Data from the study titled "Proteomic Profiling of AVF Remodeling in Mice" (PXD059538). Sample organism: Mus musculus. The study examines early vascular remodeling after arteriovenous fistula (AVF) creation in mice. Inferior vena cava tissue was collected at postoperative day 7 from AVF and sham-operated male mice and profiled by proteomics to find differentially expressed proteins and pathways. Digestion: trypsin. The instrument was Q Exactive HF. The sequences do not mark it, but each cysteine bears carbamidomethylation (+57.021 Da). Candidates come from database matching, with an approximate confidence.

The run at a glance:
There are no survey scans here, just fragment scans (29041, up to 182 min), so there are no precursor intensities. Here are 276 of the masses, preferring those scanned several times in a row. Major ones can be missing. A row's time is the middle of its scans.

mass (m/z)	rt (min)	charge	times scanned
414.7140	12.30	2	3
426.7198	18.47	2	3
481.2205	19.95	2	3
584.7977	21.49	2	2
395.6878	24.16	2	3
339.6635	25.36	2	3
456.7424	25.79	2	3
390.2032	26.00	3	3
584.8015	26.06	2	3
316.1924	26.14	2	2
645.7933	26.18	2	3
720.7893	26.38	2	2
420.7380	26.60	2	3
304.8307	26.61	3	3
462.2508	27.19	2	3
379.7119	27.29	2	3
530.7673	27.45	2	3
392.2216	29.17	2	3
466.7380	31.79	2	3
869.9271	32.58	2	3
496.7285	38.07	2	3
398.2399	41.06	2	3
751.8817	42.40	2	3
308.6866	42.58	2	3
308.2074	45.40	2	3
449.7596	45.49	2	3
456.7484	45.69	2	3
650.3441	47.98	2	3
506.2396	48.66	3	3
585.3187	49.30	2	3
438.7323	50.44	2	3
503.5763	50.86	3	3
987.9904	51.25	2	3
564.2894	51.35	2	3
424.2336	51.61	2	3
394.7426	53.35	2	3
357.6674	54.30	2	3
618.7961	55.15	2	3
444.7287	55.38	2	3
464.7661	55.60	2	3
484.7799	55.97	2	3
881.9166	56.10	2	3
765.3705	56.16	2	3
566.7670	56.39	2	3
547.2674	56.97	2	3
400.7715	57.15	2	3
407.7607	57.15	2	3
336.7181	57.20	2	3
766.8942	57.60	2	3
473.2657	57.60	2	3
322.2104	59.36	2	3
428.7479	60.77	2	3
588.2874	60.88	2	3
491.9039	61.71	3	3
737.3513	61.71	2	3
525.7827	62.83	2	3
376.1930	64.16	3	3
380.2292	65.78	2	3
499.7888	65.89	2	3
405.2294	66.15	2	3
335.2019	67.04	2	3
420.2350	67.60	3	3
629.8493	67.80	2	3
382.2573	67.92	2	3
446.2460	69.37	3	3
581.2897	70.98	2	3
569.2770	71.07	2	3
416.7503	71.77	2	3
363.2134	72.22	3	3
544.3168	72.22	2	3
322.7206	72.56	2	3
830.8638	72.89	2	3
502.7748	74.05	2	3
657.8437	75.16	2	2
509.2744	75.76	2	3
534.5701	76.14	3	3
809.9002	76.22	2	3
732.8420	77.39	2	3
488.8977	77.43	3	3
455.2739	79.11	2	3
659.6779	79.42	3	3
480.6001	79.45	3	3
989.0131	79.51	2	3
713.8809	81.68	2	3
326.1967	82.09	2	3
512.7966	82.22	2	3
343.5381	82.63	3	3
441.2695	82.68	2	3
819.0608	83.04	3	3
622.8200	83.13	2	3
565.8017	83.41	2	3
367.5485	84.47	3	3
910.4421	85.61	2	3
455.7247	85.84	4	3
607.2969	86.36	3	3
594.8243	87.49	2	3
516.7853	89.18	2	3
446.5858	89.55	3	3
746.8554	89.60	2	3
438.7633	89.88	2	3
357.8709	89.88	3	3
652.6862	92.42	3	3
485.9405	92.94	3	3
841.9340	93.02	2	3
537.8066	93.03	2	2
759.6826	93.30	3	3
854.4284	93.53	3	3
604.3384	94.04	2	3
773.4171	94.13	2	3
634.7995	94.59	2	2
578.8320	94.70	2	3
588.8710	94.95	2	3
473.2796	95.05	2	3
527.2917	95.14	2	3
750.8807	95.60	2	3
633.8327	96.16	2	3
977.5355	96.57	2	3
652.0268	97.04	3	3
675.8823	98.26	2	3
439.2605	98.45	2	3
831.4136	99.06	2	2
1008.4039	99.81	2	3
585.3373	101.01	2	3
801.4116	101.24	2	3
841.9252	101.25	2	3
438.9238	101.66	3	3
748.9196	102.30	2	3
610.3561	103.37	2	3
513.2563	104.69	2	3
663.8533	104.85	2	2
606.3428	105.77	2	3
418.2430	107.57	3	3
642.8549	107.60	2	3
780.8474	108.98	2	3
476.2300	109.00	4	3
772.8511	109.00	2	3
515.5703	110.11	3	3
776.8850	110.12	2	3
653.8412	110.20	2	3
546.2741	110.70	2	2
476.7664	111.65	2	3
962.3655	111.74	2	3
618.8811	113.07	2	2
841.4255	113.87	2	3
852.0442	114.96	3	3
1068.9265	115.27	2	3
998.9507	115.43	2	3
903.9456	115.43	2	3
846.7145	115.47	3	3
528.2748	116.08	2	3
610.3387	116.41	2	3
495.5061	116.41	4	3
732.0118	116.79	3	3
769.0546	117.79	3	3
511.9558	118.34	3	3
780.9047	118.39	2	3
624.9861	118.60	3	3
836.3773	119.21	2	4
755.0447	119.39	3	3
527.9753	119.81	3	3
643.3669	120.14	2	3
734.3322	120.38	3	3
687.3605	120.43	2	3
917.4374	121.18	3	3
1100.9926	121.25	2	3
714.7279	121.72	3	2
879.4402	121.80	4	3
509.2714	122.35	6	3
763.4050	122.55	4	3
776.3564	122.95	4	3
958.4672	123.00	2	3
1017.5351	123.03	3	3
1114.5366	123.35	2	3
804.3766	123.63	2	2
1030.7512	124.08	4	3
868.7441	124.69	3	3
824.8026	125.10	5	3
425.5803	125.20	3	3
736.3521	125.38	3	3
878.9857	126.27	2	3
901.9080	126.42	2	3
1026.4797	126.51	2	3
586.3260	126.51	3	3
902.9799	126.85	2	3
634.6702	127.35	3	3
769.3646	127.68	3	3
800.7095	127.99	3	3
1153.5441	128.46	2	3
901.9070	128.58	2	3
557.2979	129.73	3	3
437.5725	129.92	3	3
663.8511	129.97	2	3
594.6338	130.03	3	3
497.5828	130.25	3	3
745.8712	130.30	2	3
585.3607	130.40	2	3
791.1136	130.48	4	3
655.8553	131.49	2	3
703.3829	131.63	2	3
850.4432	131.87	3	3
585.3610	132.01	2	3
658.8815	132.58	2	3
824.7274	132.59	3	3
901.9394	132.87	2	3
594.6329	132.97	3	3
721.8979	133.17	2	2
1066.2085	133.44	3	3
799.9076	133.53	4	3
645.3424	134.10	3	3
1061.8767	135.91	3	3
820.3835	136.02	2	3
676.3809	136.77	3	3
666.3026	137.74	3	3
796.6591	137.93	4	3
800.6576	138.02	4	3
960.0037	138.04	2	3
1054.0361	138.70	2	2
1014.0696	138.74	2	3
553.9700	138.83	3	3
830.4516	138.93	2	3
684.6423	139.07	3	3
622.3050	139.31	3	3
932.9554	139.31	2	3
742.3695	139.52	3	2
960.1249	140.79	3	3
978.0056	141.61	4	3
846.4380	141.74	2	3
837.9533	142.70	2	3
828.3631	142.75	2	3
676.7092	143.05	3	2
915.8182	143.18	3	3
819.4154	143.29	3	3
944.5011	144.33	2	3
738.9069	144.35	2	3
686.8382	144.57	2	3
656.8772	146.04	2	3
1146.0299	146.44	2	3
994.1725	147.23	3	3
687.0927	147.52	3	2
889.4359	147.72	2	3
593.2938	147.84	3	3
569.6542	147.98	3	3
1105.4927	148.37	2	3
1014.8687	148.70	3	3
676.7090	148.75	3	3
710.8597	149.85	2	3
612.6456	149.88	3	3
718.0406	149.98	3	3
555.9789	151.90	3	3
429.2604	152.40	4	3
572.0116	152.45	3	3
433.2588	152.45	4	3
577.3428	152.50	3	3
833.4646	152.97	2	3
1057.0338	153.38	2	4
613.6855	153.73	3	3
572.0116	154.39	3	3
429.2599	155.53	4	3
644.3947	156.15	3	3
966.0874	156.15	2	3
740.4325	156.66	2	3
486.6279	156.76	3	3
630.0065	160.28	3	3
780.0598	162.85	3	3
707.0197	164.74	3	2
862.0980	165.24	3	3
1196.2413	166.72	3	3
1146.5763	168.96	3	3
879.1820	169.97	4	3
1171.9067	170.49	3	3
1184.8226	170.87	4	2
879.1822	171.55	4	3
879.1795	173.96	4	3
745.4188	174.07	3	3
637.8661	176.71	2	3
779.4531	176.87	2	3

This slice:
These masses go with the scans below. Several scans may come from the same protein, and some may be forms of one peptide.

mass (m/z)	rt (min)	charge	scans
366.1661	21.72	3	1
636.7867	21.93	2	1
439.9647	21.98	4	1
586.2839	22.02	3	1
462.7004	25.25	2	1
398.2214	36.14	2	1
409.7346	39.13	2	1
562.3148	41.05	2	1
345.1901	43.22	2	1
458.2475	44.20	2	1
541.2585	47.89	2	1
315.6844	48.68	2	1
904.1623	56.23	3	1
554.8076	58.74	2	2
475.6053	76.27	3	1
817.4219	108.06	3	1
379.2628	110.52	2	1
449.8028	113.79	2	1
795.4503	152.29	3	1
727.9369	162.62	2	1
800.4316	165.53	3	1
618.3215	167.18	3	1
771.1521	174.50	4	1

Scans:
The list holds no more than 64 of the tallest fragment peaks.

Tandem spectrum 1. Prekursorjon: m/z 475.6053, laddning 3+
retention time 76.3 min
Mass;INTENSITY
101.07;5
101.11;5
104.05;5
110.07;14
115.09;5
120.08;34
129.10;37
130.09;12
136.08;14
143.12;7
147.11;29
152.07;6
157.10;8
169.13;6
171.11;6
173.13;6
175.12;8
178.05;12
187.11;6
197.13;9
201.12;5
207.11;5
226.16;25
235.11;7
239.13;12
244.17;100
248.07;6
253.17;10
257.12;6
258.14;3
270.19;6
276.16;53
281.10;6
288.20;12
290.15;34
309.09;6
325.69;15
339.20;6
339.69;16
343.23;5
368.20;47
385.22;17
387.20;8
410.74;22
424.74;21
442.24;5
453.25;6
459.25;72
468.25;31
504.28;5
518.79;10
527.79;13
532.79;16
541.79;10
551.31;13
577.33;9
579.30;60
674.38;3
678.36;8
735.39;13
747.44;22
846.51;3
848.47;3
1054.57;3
Candidates, best first:
- KLTFSNFGNLRK - 90%
Peak labels:
y8-18^2: 459.25
y1-18: 129.10
imm(F): 120.08
y8^2: 468.25
y1: 147.11
y7^2: 424.74
y9-18^2: 532.79
y1-17: 130.09
y9^2: 541.79
b5: 577.33
a1: 101.11
b3: 343.23
y7: 848.47

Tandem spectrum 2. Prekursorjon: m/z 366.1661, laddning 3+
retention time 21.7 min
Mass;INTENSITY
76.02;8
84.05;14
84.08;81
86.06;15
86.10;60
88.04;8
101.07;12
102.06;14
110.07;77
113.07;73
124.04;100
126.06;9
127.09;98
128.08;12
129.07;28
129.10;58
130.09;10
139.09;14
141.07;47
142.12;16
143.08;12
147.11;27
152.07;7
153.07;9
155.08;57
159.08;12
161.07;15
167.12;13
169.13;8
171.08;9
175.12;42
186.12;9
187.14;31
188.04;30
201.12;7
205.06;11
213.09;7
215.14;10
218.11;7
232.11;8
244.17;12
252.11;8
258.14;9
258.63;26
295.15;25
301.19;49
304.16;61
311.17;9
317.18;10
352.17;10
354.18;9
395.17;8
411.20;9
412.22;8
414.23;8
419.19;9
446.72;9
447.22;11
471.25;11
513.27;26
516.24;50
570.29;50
Candidates, best first:
- GM(+15.99)AGGHGPDGPK - 99%
Peak labels:
imm(K-17): 84.08
imm(H): 110.07
y1-18: 129.10
y6: 570.29
y3: 301.19
b2-64: 141.07
y1: 147.11
y5: 513.27
y2: 244.17
b2: 205.06
y1-17: 130.09
y10^2: 446.72
y9^2: 411.20
y7^2: 354.18
imm(D): 88.04

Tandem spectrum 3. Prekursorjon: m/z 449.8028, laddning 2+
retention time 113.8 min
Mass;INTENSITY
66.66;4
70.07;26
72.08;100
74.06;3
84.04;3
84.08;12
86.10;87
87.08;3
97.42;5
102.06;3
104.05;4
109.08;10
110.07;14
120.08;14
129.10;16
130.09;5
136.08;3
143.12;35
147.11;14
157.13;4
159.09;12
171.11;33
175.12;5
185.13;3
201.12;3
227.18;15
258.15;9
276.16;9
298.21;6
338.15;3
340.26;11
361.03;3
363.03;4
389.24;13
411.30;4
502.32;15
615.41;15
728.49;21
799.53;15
Candidates, best first:
- VALLLLEK - 99%
Peak labels:
imm(V): 72.08
imm(L/I): 86.10
a2: 143.12
b2: 171.11
y6: 728.49
y1-18: 129.10
y7: 799.53
internal LL: 227.18
y5: 615.41
y4: 502.32
y1: 147.11
y3: 389.24
imm(K-17): 84.08
internal LLL: 340.26
y2: 276.16
y2-18: 258.15
internal ALL: 298.21
y1-17: 130.09
internal AL-28: 157.13
internal ALLL: 411.30
imm(E): 102.06
internal AL: 185.13
imm(E-18): 84.04

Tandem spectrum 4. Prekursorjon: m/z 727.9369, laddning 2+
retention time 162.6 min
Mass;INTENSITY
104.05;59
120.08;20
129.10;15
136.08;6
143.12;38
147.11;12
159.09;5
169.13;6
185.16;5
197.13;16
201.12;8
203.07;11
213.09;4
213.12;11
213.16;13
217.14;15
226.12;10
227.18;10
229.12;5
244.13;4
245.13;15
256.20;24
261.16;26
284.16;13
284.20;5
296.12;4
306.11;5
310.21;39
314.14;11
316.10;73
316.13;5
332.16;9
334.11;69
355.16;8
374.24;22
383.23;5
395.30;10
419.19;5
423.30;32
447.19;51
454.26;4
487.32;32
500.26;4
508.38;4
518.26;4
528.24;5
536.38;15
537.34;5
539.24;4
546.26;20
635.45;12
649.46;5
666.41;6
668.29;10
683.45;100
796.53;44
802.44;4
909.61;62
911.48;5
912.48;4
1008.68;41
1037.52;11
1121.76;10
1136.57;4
Candidates, best first:
- DSMLVLLPVLLNK - 99%
Peak labels:
y6: 683.45
b3-18: 316.10
b3: 334.11
y8: 909.61
imm(M): 104.05
b4: 447.19
y7: 796.53
y9: 1008.68
internal LPV: 310.21
internal VLLP: 423.30
y4: 487.32
y2: 261.16
y3: 374.24
b5: 546.26
internal PV: 197.13
y1-18: 129.10
internal ML: 245.13
internal ML-28: 217.14
internal LV: 213.16
y1: 147.11
b2: 203.07
internal LL: 227.18
y10: 1121.76
internal SML: 332.16
y6-17: 666.41
internal PV-28: 169.13
internal LV-28: 185.16
internal PVLLN: 537.34
a3: 306.11
b5-18: 528.24
a4: 419.19
a5: 518.26
y2-17: 244.13

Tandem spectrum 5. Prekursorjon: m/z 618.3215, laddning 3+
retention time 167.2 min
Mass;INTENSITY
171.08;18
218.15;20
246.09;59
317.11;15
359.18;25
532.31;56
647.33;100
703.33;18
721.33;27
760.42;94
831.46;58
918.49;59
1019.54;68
Candidates, best first:
- MNLFQSITSALDNSLAK - 99%
Peak labels:
y6: 647.33
y7: 760.42
y10: 1019.54
b2: 246.09
y9: 918.49
y8: 831.46
y5: 532.31
b6: 721.33
b3: 359.18
y2: 218.15
b6-18: 703.33
internal DNS: 317.11

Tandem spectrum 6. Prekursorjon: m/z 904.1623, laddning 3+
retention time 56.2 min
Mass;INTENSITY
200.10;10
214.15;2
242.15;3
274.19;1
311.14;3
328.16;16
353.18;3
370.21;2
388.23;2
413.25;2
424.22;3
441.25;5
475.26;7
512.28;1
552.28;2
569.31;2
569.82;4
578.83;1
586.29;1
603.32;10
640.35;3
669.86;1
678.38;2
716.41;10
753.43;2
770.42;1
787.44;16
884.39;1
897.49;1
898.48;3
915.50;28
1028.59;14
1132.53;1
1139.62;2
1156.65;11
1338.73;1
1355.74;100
Candidates, best first: no confident match

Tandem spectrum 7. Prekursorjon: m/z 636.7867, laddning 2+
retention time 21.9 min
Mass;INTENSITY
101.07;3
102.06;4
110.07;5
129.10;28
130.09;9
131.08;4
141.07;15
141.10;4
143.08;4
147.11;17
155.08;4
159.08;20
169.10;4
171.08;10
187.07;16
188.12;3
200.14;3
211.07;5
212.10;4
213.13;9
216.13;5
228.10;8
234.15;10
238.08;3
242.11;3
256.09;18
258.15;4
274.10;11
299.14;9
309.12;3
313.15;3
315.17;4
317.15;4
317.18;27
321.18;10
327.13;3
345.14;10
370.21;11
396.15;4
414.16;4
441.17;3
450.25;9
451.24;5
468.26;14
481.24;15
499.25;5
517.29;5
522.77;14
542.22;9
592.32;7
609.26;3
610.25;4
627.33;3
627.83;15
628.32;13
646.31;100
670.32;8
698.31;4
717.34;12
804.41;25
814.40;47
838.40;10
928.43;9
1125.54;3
Candidates, best first:
- GTDANPAPGSKEE - 99%
Peak labels:
y6: 646.31
y8: 814.40
b2: 159.08
b3-18: 256.09
b2-18: 141.07
y7: 717.34
internal PGSK: 370.21
b3: 274.10
b4: 345.14
y9: 928.43
internal PGSKE: 499.25
a4: 317.15
imm(E): 102.06
a2: 131.08
b7-17: 610.25
b7-18: 609.26
b4-18: 327.13
b12: 1125.54
internal APGS: 313.15
internal PGS: 242.11
b5-18: 441.17

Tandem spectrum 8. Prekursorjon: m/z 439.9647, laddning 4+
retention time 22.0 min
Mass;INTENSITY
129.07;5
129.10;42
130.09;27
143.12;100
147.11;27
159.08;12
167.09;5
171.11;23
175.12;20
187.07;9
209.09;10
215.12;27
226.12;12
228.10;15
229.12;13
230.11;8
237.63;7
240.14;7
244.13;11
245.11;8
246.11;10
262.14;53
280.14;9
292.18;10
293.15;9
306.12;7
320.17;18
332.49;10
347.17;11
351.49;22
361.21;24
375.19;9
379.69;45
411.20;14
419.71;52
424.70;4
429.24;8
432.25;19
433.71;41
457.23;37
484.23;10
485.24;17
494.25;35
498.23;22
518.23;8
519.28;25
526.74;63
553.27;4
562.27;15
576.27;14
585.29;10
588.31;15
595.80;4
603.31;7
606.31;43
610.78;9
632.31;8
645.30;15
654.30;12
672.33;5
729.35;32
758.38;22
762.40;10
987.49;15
Candidates, best first:
- RYHQSGHEGVSSAVDK - 99%
Peak labels:
internal AV-28: 143.12
b9^2: 526.74
y2: 262.14
y6: 606.31
y1-18: 129.10
b7^2: 433.71
b3: 457.23
b6: 729.35
y1-17: 130.09
y1: 147.11
y5: 519.28
y3: 361.21
internal AV: 171.11
b8^2: 498.23
b9^3: 351.49
y4: 432.25
b2: 320.17
internal SSA-18: 228.10
b10^2: 576.27
b3^2: 229.12
internal SA: 159.08
y2-18: 244.13
b4: 585.29
internal SSA: 246.11
a2: 292.18
b8^3: 332.49
y8: 762.40
b11-18^2: 610.78
internal EG: 187.07
b4^2: 293.15
b9-17^2: 518.23
y2-17: 245.11
a3: 429.24
b7-18^2: 424.70

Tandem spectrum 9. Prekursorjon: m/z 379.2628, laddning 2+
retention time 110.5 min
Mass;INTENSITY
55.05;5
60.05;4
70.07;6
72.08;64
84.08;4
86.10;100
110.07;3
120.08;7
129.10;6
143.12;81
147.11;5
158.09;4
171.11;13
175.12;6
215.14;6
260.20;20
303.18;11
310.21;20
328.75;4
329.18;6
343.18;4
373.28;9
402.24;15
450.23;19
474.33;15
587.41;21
Candidates, best first: none found

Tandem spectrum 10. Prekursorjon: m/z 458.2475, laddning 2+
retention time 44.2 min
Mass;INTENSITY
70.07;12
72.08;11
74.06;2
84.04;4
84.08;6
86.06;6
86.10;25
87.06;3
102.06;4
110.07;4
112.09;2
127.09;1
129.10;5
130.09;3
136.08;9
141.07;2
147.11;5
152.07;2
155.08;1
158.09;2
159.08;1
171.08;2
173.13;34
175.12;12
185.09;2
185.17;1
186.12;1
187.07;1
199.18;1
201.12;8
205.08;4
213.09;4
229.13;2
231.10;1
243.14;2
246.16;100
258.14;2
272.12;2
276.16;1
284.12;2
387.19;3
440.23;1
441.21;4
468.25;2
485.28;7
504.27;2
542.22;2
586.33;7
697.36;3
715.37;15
Candidates, best first:
- SIETPNVR - 99%
Peak labels:
a2: 173.13
imm(L/I): 86.10
y6: 715.37
y1: 175.12
imm(P): 70.07
imm(V): 72.08
b2: 201.12
y4: 485.28
y5: 586.33
imm(E-18): 84.04
imm(E): 102.06
internal ET-18: 213.09
y6-18: 697.36
imm(N): 87.06
imm(R-17): 112.09
y4^2: 243.14
imm(T): 74.06
y1-17: 158.09
y4-17: 468.25
internal ET: 231.10

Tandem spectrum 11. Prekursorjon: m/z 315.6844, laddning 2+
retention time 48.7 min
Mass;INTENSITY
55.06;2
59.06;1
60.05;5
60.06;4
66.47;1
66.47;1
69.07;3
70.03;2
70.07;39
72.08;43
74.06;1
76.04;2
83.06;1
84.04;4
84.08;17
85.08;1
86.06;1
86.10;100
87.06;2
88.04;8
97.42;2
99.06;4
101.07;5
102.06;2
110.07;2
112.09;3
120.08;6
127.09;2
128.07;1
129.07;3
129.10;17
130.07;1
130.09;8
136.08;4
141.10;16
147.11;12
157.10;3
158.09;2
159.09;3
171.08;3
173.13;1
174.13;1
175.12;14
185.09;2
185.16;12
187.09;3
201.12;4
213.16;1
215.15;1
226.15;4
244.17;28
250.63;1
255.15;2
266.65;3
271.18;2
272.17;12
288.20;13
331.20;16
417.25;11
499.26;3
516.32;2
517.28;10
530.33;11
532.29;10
Candidates, best first: not identified

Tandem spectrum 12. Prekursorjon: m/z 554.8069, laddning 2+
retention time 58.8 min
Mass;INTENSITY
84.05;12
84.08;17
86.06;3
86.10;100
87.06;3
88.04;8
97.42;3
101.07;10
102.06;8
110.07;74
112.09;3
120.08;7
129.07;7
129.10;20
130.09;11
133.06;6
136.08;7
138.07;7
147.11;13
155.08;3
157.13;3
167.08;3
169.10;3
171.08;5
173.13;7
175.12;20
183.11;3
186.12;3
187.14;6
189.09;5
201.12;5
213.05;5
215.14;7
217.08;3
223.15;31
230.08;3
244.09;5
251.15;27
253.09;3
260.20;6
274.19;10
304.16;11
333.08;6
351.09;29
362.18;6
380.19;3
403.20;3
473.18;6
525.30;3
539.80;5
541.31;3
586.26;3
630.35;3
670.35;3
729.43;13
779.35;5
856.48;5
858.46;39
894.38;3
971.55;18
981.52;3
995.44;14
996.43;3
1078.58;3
Candidates, best first:
- HLEVQVEVR - 99%
Peak labels:
imm(L/I): 86.10
imm(H): 110.07
y7: 858.46
a2: 223.15
b2: 251.15
y1: 175.12
y8: 971.55
y6: 729.43
imm(E-18): 84.05
b5^2: 304.16
imm(Q): 101.07
y2: 274.19
imm(E): 102.06
b3-18: 362.18
imm(R-17): 112.09
y5: 630.35
b3: 380.19

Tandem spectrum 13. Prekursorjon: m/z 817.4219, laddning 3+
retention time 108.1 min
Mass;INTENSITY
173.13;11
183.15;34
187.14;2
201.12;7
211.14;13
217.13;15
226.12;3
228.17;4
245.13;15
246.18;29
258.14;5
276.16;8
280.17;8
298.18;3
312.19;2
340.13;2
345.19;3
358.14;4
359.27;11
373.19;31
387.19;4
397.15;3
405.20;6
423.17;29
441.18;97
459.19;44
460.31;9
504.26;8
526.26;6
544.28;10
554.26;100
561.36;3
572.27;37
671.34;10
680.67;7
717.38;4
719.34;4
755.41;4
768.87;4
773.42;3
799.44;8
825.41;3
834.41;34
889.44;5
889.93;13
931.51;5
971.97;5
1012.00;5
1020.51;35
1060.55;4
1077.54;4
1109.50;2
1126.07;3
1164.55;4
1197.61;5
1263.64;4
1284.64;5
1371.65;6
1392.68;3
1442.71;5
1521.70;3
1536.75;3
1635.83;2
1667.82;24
Candidates, best first:
- VTPLPFQPQASSHETLNVVEEK - 99%
Peak labels:
y18^2: 1020.51
y15^2: 834.41
internal PFQ: 373.19
y15: 1667.82
y16-17^2: 889.93
a2: 173.13
b3-18: 280.17
y2: 276.16
y4: 504.26
b2: 201.12
y3: 405.20
y8: 931.51
y18-17^2: 1012.00
y2-18: 258.14
y11: 1284.64
y10: 1197.61
y13: 1442.71
y16-18^2: 889.44
y17^2: 971.97
y6: 717.38
y9: 1060.55
y3-18: 387.19
b3: 298.18
y15-18^2: 825.41
internal TPL: 312.19

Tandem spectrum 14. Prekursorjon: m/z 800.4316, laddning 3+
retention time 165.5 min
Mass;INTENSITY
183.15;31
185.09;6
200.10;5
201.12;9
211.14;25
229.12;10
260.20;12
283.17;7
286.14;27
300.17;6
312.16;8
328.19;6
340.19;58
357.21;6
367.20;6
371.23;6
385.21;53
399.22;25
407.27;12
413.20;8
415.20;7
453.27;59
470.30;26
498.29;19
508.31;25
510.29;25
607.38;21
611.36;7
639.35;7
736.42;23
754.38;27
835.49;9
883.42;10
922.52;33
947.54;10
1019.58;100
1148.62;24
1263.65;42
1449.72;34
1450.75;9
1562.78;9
Candidates, best first:
- VDLGIPLELWDEPSVEVTFLK - 99%
Peak labels:
y9: 1019.58
internal IPLE: 453.27
internal PLE: 340.19
b4: 385.21
y11: 1263.65
y12: 1449.72
y8: 922.52
internal IP-28: 183.15
internal PLELWD: 754.38
internal DLG: 286.14
a5: 470.30
internal DLGI: 399.22
y4: 508.31
y9^2: 510.29
internal IP: 211.14
y10: 1148.62
y6: 736.42
y5: 607.38
b5: 498.29
y2: 260.20
y3: 407.27
internal DL: 229.12
y7: 835.49
internal VT: 201.12
internal EPSV: 413.20
internal PLELW: 639.35
b3: 328.19
b4-18: 367.20
internal PS: 185.09
a4: 357.21

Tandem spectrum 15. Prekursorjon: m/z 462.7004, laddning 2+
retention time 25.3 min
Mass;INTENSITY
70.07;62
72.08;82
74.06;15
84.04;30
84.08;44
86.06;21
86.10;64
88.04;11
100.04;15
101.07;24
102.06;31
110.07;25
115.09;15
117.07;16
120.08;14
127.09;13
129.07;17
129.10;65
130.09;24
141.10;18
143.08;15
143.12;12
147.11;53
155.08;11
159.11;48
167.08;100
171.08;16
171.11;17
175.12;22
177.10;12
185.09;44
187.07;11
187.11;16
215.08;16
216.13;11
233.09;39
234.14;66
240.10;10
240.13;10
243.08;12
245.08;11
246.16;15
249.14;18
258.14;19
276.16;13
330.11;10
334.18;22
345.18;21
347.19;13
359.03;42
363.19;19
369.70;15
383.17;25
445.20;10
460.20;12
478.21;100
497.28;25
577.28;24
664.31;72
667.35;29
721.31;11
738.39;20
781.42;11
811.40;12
Candidates, best first:
- EMSVDESK - 99%
Peak labels:
y4: 478.21
imm(V): 72.08
y6: 664.31
y2: 234.14
y1-18: 129.10
y1: 147.11
imm(K-17): 84.08
a2: 233.09
a1: 102.06
imm(E-18): 84.04
y1-17: 130.09
y5: 577.28
y3-18: 345.18
y3: 363.19
b2-18: 243.08
y4-18: 460.20
imm(D): 88.04
y2-18: 216.13
b3-18: 330.11

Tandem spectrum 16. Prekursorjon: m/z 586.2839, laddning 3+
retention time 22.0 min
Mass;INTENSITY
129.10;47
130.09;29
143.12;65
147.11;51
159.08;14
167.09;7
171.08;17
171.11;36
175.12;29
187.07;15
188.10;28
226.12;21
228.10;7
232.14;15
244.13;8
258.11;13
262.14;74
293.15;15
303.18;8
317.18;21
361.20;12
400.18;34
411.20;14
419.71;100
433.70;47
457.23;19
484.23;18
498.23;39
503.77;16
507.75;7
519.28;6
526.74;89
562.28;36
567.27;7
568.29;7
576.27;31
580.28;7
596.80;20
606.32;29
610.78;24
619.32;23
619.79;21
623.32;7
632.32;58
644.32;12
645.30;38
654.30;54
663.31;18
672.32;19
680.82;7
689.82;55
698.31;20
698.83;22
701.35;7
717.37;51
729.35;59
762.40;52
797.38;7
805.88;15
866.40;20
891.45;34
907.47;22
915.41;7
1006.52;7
The same neutral mass as scan 8, at another charge and at about the same time. Shared peaks include scan 8's b9^2, b10^2, y1, y2, y3, y5, y6 and y8.
Candidates, best first:
- RYHQSGHEGVSSAVDK - 99%
Peak labels:
b9^2: 526.74
y2: 262.14
internal AV-28: 143.12
b6: 729.35
b13-18^2: 689.82
y8: 762.40
y1: 147.11
y1-18: 129.10
b7^2: 433.70
b8^2: 498.23
internal AV: 171.11
y9: 891.45
b10^2: 576.27
y6: 606.32
y1-17: 130.09
b11-18^2: 610.78
b13^2: 698.83
b11^2: 619.79
b7: 866.40
b3: 457.23
b5: 672.32
b12^2: 663.31
b15^2: 805.88
b4^2: 293.15
internal EG: 187.07
internal SA: 159.08
y3: 361.20
y2-18: 244.13
precursor-18^3: 580.28
a6: 701.35
y5: 519.28

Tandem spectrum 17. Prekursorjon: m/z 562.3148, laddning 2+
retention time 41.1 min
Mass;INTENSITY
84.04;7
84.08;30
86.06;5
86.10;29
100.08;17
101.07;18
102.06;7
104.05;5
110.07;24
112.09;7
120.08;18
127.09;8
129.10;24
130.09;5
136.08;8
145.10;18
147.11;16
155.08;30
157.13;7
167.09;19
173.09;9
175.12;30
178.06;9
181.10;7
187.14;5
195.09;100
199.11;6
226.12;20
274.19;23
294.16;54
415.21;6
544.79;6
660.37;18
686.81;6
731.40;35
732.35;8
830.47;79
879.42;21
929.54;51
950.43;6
Candidates, best first:
- GHVVATSLPSR - 99%
Peak labels:
b2: 195.09
y8: 830.47
b3: 294.16
y9: 929.54
y7: 731.40
internal AT-18: 155.08
y1: 175.12
imm(L/I): 86.10
imm(H): 110.07
a2: 167.09
y6: 660.37
internal AT-28: 145.10
internal AT: 173.09
imm(R-17): 112.09

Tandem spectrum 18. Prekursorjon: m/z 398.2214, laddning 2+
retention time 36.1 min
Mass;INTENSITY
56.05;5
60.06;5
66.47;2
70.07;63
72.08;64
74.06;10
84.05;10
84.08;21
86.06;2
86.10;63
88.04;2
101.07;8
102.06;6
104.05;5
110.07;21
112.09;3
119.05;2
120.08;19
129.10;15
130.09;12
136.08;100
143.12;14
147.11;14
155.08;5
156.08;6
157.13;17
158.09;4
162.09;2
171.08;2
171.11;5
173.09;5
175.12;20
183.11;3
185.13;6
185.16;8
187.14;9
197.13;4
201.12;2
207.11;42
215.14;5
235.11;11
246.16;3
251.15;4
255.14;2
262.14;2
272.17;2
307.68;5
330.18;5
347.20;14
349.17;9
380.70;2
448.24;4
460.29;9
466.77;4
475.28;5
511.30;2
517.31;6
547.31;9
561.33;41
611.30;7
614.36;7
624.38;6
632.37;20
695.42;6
Candidates, best first:
- YATLTAR - 99%
Peak labels:
imm(Y): 136.08
imm(L/I): 86.10
a2: 207.11
y5: 561.33
y1: 175.12
y6: 632.37
y3: 347.20
b2: 235.11
imm(T): 74.06
y4: 460.29
internal TL-28: 187.14
y6-18: 614.36
internal TL: 215.14
y6-18^2: 307.68
y3-17: 330.18
internal AT: 173.09
internal AT-18: 155.08
internal TL-18: 197.13
y1-17: 158.09
y2: 246.16
imm(R-17): 112.09
y5-18^2: 272.17

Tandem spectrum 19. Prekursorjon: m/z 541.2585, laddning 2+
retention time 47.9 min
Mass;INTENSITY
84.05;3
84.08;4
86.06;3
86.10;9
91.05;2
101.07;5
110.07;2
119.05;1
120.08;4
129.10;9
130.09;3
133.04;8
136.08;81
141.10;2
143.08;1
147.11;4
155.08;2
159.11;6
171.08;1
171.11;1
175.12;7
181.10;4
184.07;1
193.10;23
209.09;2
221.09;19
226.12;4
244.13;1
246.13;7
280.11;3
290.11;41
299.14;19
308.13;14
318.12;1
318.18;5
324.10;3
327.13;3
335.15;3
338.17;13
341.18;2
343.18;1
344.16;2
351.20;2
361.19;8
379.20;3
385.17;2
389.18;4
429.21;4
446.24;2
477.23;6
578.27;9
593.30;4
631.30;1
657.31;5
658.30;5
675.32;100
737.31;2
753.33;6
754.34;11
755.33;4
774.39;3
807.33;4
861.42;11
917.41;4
Candidates, best first:
- GYSVPTAACR - 99%
Peak labels:
y6: 675.32
imm(Y): 136.08
b3-18: 290.11
a2: 193.10
b2: 221.09
b3: 308.13
y6^2: 338.17
y8: 861.42
y5: 578.27
imm(C(cam)): 133.04
y1: 175.12
y4: 477.23
y6-17: 658.30
y6-18: 657.31
internal TAA-18: 226.12
b4-18: 389.18
y2: 335.15
y7: 774.39
internal PTAA: 341.18
internal AA: 143.08
y2-17: 318.12
internal TAA: 244.13
Likely co-fragmented peptide: YYCFQGNK, 2+, precursor 540.23. Ions: y1 147.11, y3 318.18, b2 327.13, y4 446.24, y5 593.30, y6 753.33

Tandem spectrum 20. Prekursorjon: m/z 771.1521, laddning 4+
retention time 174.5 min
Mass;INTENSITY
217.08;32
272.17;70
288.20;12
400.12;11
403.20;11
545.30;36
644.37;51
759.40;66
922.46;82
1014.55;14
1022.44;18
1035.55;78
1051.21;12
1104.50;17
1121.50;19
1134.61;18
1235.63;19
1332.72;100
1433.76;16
Candidates, best first:
- SELSSNFEQVILGLMTPTVLYDVQELR - 90%
Peak labels:
y11: 1332.72
y7: 922.46
y8: 1035.55
y6: 759.40
y5: 644.37
y4: 545.30
b2: 217.08
b10: 1121.50
b9: 1022.44
y9: 1134.61
y12: 1433.76
y2: 288.20
internal GLMT: 403.20

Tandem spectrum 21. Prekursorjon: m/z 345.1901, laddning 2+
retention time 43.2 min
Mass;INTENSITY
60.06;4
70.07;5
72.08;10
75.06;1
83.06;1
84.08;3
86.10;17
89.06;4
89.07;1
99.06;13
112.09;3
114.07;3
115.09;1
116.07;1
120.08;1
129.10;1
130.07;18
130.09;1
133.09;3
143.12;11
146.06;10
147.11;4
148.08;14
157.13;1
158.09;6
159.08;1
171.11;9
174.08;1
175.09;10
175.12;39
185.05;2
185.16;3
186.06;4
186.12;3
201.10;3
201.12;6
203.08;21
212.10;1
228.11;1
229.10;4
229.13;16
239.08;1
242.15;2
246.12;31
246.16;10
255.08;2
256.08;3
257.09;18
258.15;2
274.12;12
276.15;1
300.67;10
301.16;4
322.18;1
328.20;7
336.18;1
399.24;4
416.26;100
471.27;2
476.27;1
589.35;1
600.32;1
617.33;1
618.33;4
Candidates, best first:
- MAAVAAR - 50%
- another sequence or form - 50%
Peak labels:
y4: 416.26
y1: 175.12
a3: 246.12
b2: 203.08
y2-17: 229.13
b3: 274.12
internal AV-28: 143.12
imm(V): 72.08
y2: 246.16
a2: 175.09
internal AV: 171.11
y1-17: 158.09
y4-17: 399.24
imm(R-17): 112.09
internal AAV: 242.15
precursor-18^2: 336.18

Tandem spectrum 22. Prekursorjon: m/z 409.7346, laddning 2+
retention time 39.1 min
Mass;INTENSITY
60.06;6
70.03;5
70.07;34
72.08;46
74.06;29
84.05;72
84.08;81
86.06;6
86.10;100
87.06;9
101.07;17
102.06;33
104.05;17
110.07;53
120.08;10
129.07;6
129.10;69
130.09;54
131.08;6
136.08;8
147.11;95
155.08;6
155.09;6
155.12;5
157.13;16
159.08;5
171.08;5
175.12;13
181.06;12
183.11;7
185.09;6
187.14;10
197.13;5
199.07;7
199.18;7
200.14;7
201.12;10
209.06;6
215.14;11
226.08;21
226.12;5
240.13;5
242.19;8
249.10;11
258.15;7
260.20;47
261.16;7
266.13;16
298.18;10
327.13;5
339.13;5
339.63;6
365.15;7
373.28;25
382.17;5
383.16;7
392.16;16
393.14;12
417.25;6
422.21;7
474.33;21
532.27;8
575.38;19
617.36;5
Candidates, best first:
- ENTTLLK - 98%
Peak labels:
imm(L/I): 86.10
y1: 147.11
imm(K-17): 84.08
imm(E-18): 84.05
y1-18: 129.10
y1-17: 130.09
y2: 260.20
a1: 102.06
imm(T): 74.06
y3: 373.28
b2-18: 226.08
y4: 474.33
y5: 575.38
imm(N): 87.06
y2-18: 242.19
b3-18: 327.13

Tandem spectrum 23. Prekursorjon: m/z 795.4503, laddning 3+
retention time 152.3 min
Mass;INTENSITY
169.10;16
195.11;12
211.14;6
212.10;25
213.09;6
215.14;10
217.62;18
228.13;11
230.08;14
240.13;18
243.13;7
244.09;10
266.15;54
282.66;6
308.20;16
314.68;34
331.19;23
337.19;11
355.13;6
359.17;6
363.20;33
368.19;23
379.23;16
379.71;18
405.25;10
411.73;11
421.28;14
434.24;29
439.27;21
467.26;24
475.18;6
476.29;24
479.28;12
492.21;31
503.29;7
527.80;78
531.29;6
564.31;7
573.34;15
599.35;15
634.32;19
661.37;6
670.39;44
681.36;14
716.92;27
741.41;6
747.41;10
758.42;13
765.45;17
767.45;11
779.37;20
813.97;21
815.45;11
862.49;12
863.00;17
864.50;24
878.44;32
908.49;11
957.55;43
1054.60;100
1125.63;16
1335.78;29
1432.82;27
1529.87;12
Candidates, best first:
- AGVPAAPPPPPPPLAPPLIMENLK - 99%
Peak labels:
y9: 1054.60
y9^2: 527.80
internal APP: 266.15
y8: 957.55
internal APPP: 363.20
y12: 1335.78
internal PAAPP: 434.24
y13^2: 716.92
y13: 1432.82
b6: 467.26
internal PPPLA: 476.29
a6: 439.27
y15^2: 813.97
y5: 634.32
internal PAA: 240.13
y14^2: 765.45
internal PPLA: 379.23
y10: 1125.63
internal PPL: 308.20
internal PPPPPL: 599.35
internal PPPPLA: 573.34
internal PPLIME: 681.36
internal PPLI: 421.28
b9: 758.42
y16^2: 862.49
y14: 1529.87
y8^2: 479.28
b3: 228.13
internal PAAP: 337.19
y6: 747.41
internal PPPL: 405.25
y4: 503.29
b7: 564.31
b8: 661.37
internal PAAPPP: 531.29

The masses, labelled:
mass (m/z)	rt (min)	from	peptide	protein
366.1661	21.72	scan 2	GM(+15.99)AGGHGPDGPK	Col5a2
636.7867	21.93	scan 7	GTDANPAPGSKEE	Ecm1
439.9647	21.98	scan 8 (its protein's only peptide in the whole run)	RYHQSGHEGVSSAVDK	Cd151 (rests on one peptide)
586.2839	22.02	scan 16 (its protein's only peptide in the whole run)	RYHQSGHEGVSSAVDK	Cd151 (rests on one peptide)
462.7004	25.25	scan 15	EMSVDESK	Lmod1
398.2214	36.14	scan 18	YATLTAR	Lmcd1
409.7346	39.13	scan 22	ENTTLLK	Lmod1
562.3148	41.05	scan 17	GHVVATSLPSR	Siglec1
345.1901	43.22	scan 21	MAAVAAR (uncertain)	Bckdhb, if the peptide is right
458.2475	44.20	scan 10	SIETPNVR	Sgcd
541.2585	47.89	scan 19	GYSVPTAACR	Spp2
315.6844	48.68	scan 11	unlabelled	-
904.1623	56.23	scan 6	unlabelled	-
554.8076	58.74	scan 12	HLEVQVEVR	Epb41l2
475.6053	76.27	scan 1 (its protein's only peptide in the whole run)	KLTFSNFGNLRK	Ppfibp1 (rests on one peptide)
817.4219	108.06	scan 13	VTPLPFQPQASSHETLNVVEEK	Epb41l2
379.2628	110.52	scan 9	unlabelled	-
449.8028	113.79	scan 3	VALLLLEK	Afg3l2 (or a close relative)
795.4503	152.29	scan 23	AGVPAAPPPPPPPLAPPLIMENLK	Lmod1
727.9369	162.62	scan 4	DSMLVLLPVLLNK	Stxbp3
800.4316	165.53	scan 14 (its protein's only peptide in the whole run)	VDLGIPLELWDEPSVEVTFLK	Cnpy4 (rests on one peptide)
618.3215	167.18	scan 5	MNLFQSITSALDNSLAK	Bckdhb
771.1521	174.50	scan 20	SELSSNFEQVILGLMTPTVLYDVQELR	Anxa4

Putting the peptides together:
- Scans 12 and 13: 2 peptides of Band 4.1-like protein 2 (Epb41l2, O70318). These scans cover residues 136-144 and 655-676 of its 988 residues.
- Scans 15, 22 and 23: 3 peptides of Leiomodin-1 (Lmod1, Q8BVA4). These scans cover residues 83-90, 438-444 and 523-546 of its 595 residues.